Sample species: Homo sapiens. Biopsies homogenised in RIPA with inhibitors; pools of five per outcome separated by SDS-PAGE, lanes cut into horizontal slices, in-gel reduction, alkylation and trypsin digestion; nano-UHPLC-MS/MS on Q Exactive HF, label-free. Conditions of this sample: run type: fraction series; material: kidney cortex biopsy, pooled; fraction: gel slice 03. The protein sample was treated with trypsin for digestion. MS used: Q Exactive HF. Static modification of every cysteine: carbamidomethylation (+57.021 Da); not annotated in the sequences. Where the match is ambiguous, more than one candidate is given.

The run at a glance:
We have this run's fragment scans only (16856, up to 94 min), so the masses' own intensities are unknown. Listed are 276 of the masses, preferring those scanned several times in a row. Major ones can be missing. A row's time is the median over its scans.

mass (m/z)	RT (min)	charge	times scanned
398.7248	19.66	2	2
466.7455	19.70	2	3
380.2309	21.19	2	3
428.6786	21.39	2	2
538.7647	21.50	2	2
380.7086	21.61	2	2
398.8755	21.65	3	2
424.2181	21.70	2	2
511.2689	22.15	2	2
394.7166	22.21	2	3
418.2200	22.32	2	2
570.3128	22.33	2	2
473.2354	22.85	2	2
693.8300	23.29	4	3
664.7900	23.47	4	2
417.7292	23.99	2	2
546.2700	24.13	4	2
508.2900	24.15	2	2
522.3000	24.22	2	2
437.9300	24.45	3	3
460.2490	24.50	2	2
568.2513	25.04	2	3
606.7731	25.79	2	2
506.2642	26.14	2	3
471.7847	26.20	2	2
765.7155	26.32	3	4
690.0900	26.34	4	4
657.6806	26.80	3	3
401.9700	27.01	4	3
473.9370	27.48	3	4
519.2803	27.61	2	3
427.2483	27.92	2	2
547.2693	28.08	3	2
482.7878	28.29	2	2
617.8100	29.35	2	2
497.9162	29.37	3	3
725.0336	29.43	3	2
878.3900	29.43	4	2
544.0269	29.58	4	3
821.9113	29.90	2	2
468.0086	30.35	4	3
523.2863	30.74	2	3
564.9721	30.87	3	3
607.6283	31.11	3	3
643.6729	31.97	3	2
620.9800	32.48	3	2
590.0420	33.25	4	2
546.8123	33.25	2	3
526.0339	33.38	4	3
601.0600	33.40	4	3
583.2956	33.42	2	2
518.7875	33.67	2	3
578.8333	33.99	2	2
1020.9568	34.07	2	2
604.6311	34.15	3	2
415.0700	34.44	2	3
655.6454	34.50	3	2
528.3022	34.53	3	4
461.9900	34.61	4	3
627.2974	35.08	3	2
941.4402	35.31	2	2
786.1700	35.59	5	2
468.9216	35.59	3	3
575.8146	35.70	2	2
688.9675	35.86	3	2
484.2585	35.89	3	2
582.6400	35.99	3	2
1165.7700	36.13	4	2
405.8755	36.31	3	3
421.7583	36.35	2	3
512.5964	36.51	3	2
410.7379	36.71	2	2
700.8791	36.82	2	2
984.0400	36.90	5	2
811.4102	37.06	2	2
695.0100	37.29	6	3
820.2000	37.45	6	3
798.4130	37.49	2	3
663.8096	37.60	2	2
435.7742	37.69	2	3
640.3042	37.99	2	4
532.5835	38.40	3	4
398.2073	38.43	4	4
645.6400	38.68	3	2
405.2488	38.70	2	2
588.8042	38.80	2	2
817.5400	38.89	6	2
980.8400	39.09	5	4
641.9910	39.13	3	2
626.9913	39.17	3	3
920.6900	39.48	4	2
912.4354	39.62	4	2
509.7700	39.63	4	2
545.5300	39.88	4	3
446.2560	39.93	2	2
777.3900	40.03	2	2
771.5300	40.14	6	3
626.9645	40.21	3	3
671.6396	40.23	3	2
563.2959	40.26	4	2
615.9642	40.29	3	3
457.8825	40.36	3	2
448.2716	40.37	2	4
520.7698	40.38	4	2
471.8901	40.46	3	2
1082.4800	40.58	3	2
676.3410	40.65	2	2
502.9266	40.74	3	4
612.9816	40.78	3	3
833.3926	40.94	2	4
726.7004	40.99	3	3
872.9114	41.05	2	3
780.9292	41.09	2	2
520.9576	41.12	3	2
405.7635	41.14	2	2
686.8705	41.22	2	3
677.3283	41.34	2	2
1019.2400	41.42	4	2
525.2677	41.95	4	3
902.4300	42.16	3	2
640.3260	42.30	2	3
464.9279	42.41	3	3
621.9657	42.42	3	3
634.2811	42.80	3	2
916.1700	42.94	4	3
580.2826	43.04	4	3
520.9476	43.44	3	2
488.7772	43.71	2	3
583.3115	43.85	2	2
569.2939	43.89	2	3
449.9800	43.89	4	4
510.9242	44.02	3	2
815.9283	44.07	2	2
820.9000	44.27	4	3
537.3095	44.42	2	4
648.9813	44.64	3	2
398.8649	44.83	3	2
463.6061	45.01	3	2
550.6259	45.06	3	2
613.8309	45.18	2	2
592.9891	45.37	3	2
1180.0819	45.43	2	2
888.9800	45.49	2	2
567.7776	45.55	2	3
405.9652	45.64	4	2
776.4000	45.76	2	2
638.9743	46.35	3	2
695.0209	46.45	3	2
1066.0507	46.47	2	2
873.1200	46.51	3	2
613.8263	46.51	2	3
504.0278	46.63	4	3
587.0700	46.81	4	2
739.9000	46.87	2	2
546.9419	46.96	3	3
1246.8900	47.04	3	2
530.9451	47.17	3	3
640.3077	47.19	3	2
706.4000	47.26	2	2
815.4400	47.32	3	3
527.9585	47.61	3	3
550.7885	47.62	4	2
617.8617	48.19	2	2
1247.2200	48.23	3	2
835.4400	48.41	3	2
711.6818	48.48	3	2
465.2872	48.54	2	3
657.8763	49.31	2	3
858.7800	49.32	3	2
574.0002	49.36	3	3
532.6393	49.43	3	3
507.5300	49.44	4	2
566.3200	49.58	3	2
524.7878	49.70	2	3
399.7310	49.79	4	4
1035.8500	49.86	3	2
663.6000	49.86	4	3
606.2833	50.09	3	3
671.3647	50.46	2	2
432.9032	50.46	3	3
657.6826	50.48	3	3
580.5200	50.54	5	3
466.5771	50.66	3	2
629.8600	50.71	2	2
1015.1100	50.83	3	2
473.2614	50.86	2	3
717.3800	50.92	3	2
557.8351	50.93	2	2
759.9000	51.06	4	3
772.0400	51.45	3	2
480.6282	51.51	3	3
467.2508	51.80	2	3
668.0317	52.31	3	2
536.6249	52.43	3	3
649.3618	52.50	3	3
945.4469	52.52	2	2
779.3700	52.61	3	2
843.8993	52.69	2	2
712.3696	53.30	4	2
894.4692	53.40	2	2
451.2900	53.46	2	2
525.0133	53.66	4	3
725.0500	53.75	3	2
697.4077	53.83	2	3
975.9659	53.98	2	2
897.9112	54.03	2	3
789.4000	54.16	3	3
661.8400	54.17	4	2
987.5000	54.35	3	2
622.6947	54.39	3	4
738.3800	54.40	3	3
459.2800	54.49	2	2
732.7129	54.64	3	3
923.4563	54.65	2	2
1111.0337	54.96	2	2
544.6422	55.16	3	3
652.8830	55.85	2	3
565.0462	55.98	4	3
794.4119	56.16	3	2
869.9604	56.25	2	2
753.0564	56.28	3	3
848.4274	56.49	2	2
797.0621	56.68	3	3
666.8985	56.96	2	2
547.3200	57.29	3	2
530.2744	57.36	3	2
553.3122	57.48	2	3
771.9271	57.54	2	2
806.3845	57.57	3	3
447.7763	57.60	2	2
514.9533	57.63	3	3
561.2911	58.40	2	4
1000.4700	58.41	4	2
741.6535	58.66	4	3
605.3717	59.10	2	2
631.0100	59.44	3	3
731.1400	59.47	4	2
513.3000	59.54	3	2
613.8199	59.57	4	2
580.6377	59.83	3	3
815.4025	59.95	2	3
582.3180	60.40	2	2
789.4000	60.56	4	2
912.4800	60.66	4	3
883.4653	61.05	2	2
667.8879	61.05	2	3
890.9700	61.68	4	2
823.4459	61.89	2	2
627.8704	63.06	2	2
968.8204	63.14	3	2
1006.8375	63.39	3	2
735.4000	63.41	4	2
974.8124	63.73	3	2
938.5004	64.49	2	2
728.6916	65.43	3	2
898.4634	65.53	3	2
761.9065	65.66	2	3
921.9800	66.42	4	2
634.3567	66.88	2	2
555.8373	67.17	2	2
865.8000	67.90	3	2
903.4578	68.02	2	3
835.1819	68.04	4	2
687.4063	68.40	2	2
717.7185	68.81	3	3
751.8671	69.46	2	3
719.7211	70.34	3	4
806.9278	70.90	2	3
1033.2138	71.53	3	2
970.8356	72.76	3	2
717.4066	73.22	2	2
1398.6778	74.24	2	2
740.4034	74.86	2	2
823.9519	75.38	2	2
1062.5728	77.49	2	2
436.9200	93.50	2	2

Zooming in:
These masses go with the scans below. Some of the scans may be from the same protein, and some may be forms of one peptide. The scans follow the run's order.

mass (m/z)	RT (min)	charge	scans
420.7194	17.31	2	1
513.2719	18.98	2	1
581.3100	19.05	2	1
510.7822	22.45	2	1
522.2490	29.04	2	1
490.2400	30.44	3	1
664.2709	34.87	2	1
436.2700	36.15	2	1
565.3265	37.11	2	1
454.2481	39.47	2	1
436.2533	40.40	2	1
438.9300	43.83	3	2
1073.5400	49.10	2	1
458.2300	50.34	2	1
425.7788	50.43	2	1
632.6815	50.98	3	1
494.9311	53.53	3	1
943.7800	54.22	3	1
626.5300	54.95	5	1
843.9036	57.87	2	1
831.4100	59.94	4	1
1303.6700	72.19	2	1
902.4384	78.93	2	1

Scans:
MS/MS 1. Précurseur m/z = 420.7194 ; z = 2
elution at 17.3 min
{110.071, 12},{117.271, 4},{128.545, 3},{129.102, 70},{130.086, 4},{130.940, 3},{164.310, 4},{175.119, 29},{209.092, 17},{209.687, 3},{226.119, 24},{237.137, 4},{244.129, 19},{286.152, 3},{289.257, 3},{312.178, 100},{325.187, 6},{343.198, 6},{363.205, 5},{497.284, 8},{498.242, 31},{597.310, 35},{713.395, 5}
Fragment ions:
110.071	imm H
175.119	y_1
226.119	b_2-H2O
244.129	b_2
312.178	y_2
325.187	b_3-H2O
343.198	b_3
363.205	y_6++
498.242	y_4
597.310	y_5
Call: DKVADHR
Probability: 0.90
Other possibilities: none in contention

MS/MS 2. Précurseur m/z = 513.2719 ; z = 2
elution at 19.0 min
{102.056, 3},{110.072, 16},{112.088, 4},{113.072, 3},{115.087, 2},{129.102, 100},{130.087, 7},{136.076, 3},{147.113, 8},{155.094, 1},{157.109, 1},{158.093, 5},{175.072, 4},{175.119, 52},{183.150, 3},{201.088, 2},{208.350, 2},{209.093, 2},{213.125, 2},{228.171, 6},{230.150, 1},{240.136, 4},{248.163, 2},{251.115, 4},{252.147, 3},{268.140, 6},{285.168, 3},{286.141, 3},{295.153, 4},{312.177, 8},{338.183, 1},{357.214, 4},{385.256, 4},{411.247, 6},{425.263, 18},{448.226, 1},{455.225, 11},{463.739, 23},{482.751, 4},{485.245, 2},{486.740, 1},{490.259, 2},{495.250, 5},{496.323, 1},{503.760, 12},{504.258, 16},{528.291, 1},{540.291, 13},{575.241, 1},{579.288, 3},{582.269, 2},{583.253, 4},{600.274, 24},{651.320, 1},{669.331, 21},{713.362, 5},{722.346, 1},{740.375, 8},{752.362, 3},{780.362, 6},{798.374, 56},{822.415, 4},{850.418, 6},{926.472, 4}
Fragment ions:
102.056	imm E
110.072	imm H
112.088	imm R-NH3
157.109	y_1-H2O
158.093	y_1-NH3
175.119	y_1
228.171	b_2
295.153	y_2-NH3
312.177	y_2
357.214	b_3
411.247	y_3
455.225	y_7-NH3++
463.739	y_7++
540.291	y_4
651.320	y_5-H2O
669.331	y_5
780.362	y_6-H2O
798.374	y_6
926.472	y_7
Call: VKEEEVHR
Probability: 0.99
Other possibilities: none in contention

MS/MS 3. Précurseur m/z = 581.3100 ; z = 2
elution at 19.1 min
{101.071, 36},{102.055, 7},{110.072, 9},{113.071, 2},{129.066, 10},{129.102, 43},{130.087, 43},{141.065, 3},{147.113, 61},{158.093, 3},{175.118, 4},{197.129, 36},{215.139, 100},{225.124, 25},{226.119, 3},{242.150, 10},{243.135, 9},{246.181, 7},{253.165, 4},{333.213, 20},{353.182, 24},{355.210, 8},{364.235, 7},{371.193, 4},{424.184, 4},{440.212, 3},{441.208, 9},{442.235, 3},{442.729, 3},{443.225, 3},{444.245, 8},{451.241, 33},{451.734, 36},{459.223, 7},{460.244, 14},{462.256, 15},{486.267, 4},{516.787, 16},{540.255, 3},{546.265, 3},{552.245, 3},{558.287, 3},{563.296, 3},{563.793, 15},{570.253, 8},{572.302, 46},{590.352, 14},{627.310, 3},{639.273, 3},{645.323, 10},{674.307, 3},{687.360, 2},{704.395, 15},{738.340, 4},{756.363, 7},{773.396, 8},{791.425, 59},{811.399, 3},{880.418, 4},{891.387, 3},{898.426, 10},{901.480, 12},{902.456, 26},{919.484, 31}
Fragment ions:
101.071	imm Q
102.055	a_1
129.102	y_1-H2O
130.087	y_1-NH3
147.113	y_1
215.139	a_2
225.124	b_2-H2O
242.150	internal LQ
243.135	b_2
246.181	y_2
333.213	y_3
353.182	b_3-H2O
371.193	b_3
440.212	b_4-H2O
443.225	internal LQSN
444.245	y_4-H2O
451.241	y_8-H2O++
451.734	y_8-NH3++
459.223	internal SNKE
460.244	y_8++
462.256	y_4
516.787	y_9++
572.302	precursor-H2O++
590.352	y_5
704.395	y_6
791.425	y_7
811.399	b_7-H2O
898.426	b_8-H2O
901.480	y_8-H2O
902.456	y_8-NH3
919.484	y_8
Call: ELQSNKESVK
Probability: 0.99
Other possibilities: none in contention

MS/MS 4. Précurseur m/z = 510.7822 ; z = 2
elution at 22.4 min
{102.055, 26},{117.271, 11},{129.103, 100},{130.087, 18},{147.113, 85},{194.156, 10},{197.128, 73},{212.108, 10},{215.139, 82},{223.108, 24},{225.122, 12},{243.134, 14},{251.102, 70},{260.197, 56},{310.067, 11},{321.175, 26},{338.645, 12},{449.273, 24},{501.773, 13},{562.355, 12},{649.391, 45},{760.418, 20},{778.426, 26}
Fragment ions:
102.055	a_1
129.103	y_1-H2O
130.087	y_1-NH3
147.113	y_1
215.139	a_2
225.122	b_2-H2O
243.134	b_2
321.175	y_3
449.273	y_4
501.773	precursor-H2O++
562.355	y_5
649.391	y_6
760.418	y_7-H2O
778.426	y_7
Call: EIESLKSSK
Probability: 0.99
Other possibilities: none in contention

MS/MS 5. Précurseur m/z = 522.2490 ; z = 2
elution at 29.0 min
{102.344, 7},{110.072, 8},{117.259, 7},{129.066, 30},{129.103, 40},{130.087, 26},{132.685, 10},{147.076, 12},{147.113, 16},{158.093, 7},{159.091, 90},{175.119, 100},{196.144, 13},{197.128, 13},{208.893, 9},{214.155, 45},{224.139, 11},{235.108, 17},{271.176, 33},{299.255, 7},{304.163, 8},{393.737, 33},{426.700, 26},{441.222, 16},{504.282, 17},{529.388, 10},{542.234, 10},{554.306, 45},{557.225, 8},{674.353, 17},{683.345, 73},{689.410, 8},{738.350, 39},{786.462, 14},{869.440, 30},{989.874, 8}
Fragment ions:
110.072	imm H
147.076	a_2
158.093	y_1-NH3
159.091	imm W
175.119	y_1
304.163	y_2
426.700	y_6-NH3++
441.222	y_3
554.306	y_4
683.345	y_5
869.440	y_6
Call: SSWEIHER
Probability: 0.99
Other possibilities: none in contention

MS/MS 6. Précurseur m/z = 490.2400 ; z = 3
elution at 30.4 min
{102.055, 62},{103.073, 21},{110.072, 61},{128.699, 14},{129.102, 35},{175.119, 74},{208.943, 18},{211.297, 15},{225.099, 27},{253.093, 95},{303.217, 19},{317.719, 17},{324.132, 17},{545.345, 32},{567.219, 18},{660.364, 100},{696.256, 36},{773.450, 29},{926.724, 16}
Fragment ions:
102.055	imm E
110.072	imm H
175.119	y_1
225.099	a_2
253.093	b_2
303.217	y_2
324.132	b_3
545.345	y_4
567.219	b_5
660.364	y_5
696.256	b_6
773.450	y_6
Call: DHANEELDELKR
Probability: 0.99
Other possibilities: none in contention

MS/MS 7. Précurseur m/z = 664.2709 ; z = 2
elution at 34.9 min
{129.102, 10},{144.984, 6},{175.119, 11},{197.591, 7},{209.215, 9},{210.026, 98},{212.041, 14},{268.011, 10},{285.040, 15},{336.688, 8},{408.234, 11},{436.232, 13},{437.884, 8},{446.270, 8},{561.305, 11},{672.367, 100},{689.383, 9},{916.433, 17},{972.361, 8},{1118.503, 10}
Fragment ions: none made
Call: none found

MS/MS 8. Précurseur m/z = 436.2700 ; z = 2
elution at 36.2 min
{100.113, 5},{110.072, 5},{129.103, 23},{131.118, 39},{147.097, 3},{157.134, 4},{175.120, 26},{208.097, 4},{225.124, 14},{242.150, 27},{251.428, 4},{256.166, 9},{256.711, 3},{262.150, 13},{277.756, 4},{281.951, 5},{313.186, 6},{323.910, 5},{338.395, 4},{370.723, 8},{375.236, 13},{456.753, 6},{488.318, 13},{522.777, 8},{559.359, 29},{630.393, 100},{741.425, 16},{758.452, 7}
Fragment ions:
175.120	y_1
225.124	b_2-NH3
242.150	b_2
256.166	internal AAL
262.150	y_2
313.186	b_3
370.723	y_7-H2O++
375.236	y_3
488.318	y_4
559.359	y_5
630.393	y_6
741.425	y_7-NH3
758.452	y_7
Call: LQAALISR
Probability: 0.99
Other possibilities: none in contention

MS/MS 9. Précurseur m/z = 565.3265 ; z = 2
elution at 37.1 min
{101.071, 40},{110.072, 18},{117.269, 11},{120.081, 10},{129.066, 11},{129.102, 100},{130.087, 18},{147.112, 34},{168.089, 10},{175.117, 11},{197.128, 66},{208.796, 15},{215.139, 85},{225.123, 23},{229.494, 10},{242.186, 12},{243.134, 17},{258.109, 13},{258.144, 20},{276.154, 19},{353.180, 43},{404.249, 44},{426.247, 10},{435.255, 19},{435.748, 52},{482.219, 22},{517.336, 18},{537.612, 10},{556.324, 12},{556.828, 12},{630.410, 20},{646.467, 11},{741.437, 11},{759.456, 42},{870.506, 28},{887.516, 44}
Fragment ions:
101.071	imm Q
129.102	y_1-H2O
130.087	y_1-NH3
147.112	y_1
215.139	a_2
225.123	b_2-H2O
242.186	internal LK
243.134	b_2
258.109	internal QE
258.144	y_2-H2O
276.154	y_2
353.180	b_3-H2O
404.249	y_3
435.255	y_7-H2O++
435.748	y_7-NH3++
482.219	b_4-H2O
517.336	y_4
556.324	precursor-H2O++
556.828	precursor-H2O++ 13C
630.410	y_5
741.437	y_6-H2O
759.456	y_6
887.516	y_7
Call: ELQELLKEK
Probability: 0.99
Other possibilities: none in contention

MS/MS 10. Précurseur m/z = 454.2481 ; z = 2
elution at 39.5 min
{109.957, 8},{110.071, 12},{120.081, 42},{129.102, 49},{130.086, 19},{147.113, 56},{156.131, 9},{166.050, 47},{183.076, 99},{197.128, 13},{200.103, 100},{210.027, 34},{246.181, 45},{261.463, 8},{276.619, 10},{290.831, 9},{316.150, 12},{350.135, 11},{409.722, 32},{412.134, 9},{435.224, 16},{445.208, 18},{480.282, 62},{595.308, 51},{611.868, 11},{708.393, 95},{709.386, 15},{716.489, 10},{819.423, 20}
Fragment ions:
120.081	imm F
129.102	y_1-H2O
130.086	y_1-NH3
147.113	y_1
183.076	b_2-NH3
200.103	b_2
246.181	y_2
316.150	internal LDS
350.135	internal DSF
409.722	y_7-H2O++
480.282	y_4
595.308	y_5
708.393	y_6
819.423	y_7-NH3
Call: AQLDSFVK
Probability: 0.99
Other possibilities: none in contention

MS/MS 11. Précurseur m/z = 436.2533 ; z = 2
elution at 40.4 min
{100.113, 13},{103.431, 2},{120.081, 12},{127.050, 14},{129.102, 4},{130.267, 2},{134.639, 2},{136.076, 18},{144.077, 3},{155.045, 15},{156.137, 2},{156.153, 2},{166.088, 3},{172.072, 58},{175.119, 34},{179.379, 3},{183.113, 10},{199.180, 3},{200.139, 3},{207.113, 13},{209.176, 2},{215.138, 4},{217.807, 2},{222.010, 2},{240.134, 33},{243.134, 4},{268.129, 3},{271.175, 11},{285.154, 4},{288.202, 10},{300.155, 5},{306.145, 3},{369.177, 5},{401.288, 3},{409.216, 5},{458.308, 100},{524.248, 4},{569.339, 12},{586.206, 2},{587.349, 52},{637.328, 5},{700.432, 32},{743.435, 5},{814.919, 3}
Fragment ions:
144.077	a_2
155.045	b_2-NH3
172.072	b_2
175.119	y_1
215.138	internal LE-CO
243.134	internal LE
268.129	b_3-NH3
271.175	y_2-NH3
285.154	b_3
288.202	y_2
300.155	internal LEG
401.288	y_3
458.308	y_4
569.339	y_5-H2O
587.349	y_5
700.432	y_6
Call: GNLEGIIR
Probability: 0.99
Other possibilities: none in contention

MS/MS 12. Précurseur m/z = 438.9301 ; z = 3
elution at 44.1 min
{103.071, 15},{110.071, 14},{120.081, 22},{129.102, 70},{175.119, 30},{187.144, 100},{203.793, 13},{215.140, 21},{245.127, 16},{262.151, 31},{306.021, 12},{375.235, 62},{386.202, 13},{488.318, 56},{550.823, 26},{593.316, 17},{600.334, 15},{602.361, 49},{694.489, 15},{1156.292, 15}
Fragment ions:
175.119	y_1
187.144	a_2
215.140	b_2
245.127	y_2-NH3
262.151	y_2
375.235	y_3
386.202	internal KEQ
488.318	y_4
550.823	y_9++
600.334	b_5
602.361	y_5
Call: TLKEQLNLLSR
Probability: 0.99
Other possibilities: none in contention

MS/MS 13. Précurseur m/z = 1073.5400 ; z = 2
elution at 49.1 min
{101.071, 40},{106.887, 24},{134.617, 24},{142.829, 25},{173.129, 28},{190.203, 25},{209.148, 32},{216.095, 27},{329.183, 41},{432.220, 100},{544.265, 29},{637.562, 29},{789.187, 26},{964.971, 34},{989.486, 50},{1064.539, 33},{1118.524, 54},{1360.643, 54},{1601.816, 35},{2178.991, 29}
Fragment ions:
101.071	imm Q
173.129	a_2
329.183	b_3
432.220	y_4
544.265	b_5
989.486	y_9
1064.539	precursor-NH3++
1118.524	y_10
1360.643	y_12
1601.816	y_14
Call: SLQSQLQNKESEVLEGAER picked at isotope +1
Probability: 0.85
Other possibilities: none in contention

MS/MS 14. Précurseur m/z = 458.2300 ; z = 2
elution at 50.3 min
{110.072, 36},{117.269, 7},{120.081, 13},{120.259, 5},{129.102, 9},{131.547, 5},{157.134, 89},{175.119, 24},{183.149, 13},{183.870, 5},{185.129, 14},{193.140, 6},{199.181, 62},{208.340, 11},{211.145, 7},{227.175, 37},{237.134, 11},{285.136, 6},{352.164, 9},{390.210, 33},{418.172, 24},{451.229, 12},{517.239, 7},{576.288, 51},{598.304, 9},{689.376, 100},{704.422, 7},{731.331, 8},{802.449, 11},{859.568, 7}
Fragment ions: none made
Call: none found

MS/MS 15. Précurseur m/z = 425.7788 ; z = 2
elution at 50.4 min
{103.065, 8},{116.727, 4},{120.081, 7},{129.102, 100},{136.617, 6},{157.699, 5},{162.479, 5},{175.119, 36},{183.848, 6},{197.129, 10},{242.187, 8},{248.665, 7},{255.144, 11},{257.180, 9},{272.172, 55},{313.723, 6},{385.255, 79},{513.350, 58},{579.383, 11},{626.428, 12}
Fragment ions:
175.119	y_1
197.129	a_2
242.187	internal LK
248.665	y_4-NH3++
255.144	y_2-NH3
257.180	y_4++
272.172	y_2
313.723	y_5++
385.255	y_3
513.350	y_4
579.383	b_5
626.428	y_5
Call: [Gln->pyro-Glu]-QLLKLPR
Probability: 0.99
Other possibilities: none in contention

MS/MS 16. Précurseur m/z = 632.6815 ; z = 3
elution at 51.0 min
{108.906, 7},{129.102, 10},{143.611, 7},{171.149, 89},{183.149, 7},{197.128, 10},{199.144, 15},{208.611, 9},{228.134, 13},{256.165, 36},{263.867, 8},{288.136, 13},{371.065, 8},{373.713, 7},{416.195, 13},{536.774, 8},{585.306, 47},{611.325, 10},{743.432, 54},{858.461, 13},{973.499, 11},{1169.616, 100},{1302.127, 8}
Fragment ions:
129.102	y_1-H2O
171.149	a_2
197.128	internal PV
199.144	b_2
228.134	internal VGA
256.165	b_3
288.136	internal VGM
585.306	y_10++
743.432	y_6
858.461	y_7
973.499	y_8
1169.616	y_10
Call: VVGMVGALPVDDPTLREK
Probability: 0.90
Other possibilities: none in contention

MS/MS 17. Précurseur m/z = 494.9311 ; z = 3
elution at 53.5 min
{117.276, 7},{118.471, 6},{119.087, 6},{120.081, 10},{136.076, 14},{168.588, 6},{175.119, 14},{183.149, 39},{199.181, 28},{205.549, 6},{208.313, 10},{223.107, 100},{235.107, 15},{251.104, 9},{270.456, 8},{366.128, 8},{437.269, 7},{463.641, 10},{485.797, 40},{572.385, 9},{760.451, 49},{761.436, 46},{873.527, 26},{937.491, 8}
Fragment ions:
120.081	imm F
136.076	imm Y
175.119	y_1
223.107	a_2
251.104	b_2
366.128	b_3
437.269	y_8++
485.797	y_9++
572.385	y_5
760.451	y_7
873.527	y_8
Call: SYDFPIGMGIVKR
Probability: 0.99
Other possibilities: none in contention

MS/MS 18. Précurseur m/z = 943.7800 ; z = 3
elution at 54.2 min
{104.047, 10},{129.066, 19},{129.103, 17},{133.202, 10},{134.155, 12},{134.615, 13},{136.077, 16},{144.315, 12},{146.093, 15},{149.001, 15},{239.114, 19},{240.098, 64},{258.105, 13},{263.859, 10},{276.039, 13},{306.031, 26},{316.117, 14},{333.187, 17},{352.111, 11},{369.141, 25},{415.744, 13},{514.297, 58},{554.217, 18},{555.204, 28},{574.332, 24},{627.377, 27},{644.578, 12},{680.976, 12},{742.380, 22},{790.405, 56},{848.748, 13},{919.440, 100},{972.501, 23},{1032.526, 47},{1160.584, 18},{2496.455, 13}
Fragment ions:
136.077	imm Y
239.114	b_2-H2O
240.098	b_2-NH3
258.105	internal QE
333.187	y_3
369.141	b_3-NH3
554.217	b_5-H2O
555.204	b_5-NH3
574.332	y_5
790.405	y_7
919.440	y_8
1032.526	y_9
1160.584	y_10
Call: QQEADIQNSKFSYEQLETDLQASR picked at isotope +1
Probability: 0.45
Other possibilities: QQEADIQN[Deamidated]SKFSYEQLETDLQASR - 0.30; QQEADIQ[Deamidated]NSKFSYEQLETDLQASR - 0.05
The 1 Da shift has two readings: isotope or deamidation.

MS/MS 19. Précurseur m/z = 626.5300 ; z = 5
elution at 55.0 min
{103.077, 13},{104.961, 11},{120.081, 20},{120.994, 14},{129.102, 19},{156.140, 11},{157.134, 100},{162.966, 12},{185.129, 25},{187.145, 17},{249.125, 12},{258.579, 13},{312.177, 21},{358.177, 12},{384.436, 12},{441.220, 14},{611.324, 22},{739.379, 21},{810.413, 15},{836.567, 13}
Fragment ions:
120.081	imm F
157.134	a_2
185.129	b_2
312.177	y_2
441.220	y_3
611.324	y_5
739.379	y_6
810.413	y_7
Call: ALEFVQTESQKDLEITKENLAQAVEHR picked at isotope +2
Probability: 0.55
Other possibilities: none in contention

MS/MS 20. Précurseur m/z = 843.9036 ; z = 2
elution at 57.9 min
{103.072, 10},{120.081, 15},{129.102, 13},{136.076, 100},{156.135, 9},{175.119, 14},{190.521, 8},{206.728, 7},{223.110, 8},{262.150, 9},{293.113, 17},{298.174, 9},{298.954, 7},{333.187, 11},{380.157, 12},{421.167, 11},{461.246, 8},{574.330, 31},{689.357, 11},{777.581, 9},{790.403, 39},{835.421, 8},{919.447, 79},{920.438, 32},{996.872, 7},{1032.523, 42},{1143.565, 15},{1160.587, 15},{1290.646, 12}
Fragment ions:
120.081	imm F
136.076	imm Y
175.119	y_1
262.150	y_2
293.113	internal YE
333.187	y_3
380.157	b_3-H2O
421.167	internal YEQ
461.246	y_4
574.330	y_5
689.357	y_6
790.403	y_7
919.447	y_8
1032.523	y_9
1143.565	y_10-NH3
1160.587	y_10
Call: FSYEQLETDLQASR
Probability: 0.99
Other possibilities: none in contention

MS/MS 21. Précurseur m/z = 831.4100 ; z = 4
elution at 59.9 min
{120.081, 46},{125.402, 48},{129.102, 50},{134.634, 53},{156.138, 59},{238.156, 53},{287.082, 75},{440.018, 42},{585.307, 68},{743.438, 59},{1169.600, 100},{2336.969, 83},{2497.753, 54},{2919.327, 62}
Fragment ions:
120.081	imm F
129.102	y_1-H2O
287.082	b_3-H2O
585.307	y_10++
743.438	y_6
1169.600	y_10
Call: GSCFWVAESEEKVVGM[Oxidation]VGALPVDDPTLREK picked at isotope +1
Probability: 0.60
Other possibilities: none in contention

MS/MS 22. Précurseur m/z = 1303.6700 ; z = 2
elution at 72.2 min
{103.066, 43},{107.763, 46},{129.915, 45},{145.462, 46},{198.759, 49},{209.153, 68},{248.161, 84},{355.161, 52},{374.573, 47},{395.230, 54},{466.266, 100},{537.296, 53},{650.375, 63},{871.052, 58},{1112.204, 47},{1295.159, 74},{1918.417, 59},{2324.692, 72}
Fragment ions:
248.161	y_2
355.161	b_3-H2O
395.230	y_3
466.266	y_4
1295.159	precursor-NH3++
Call: DKEVQQLQENLDSTVTQLAAFTK
Probability: 0.60
Other possibilities: none in contention

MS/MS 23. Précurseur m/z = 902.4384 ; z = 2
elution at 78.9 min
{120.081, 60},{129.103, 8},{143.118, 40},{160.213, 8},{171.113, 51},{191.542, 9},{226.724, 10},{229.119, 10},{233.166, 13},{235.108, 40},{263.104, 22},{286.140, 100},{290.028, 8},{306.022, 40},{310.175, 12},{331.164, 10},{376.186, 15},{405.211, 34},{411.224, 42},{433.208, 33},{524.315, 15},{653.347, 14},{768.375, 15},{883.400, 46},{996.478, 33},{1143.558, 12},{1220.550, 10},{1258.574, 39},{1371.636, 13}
Fragment ions:
120.081	imm F
129.103	y_1-H2O
143.118	a_2
171.113	b_2
229.119	internal LD
235.108	internal DF-CO
263.104	internal DF
286.140	b_3
310.175	y_2
376.186	internal LDF
405.211	a_4
411.224	y_3
433.208	b_4
524.315	y_4
653.347	y_5
768.375	y_6
883.400	y_7
996.478	y_8
1143.558	y_9
1258.574	y_10
Call: GLDFLDFLDDELTYK
Probability: 0.99
Other possibilities: none in contention

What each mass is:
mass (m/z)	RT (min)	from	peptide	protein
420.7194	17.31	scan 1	DKVADHR	LAMC1
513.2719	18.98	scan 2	VKEEEVHR	GOLGB1
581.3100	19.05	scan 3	ELQSNKESVK	GOLGB1
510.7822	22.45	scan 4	EIESLKSSK	GOLGB1
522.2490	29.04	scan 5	SSWEIHER	GOLGB1
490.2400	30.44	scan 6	DHANEELDELKR	GOLGB1
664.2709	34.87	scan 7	not assigned	-
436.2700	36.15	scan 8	LQAALISR	GOLGB1
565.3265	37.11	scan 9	ELQELLKEK	GOLGB1
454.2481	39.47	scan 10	AQLDSFVK	GOLGB1
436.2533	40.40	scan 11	GNLEGIIR	GOLGB1
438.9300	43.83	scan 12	TLKEQLNLLSR	GOLGB1
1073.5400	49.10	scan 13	SLQSQLQNKESEVLEGAER picked at isotope +1	GOLGB1
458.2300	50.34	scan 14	not assigned	-
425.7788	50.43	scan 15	[Gln->pyro-Glu]-QLLKLPR	NAT8
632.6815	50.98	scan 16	VVGMVGALPVDDPTLREK	NAT8
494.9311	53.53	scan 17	SYDFPIGMGIVKR	SLC23A1
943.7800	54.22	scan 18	QQEADIQNSKFSYEQLETDLQASR picked at isotope +1 (uncertain)	GOLGB1
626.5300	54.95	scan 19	ALEFVQTESQKDLEITKENLAQAVEHR picked at isotope +2 (uncertain)	GOLGB1, if the peptide is right
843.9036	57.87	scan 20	FSYEQLETDLQASR	GOLGB1
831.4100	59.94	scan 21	GSCFWVAESEEKVVGM[Oxidation]VGALPVDDPTLREK picked at isotope +1 (uncertain)	NAT8, if the peptide is right
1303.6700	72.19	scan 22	DKEVQQLQENLDSTVTQLAAFTK (uncertain)	GOLGB1, if the peptide is right
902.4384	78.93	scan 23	GLDFLDFLDDELTYK	STAB1

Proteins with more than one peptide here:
- Scans 2, 3, 4, 5, 6, 8, 9, 10, 11, 12, 13, 18 and 20: 13 peptides of Golgin subfamily B member 1 (GOLGB1, Q14789). These scans cover residues 835-853, 930-940, 1485-1492, 1589-1597, 2009-2017, 2104-2113, 2336-2367, 2457-2464, 2636-2643, 2748-2759 and 2957-2964 of its 3259 residues. Scans 19 and 22 may belong here too.
- Scans 15 and 16: 2 peptides of N-acetyltransferase 8 (NAT8, Q9UHE5). These scans cover residues 35-41 and 118-135 of its 227 residues. Scan 21 may belong here too.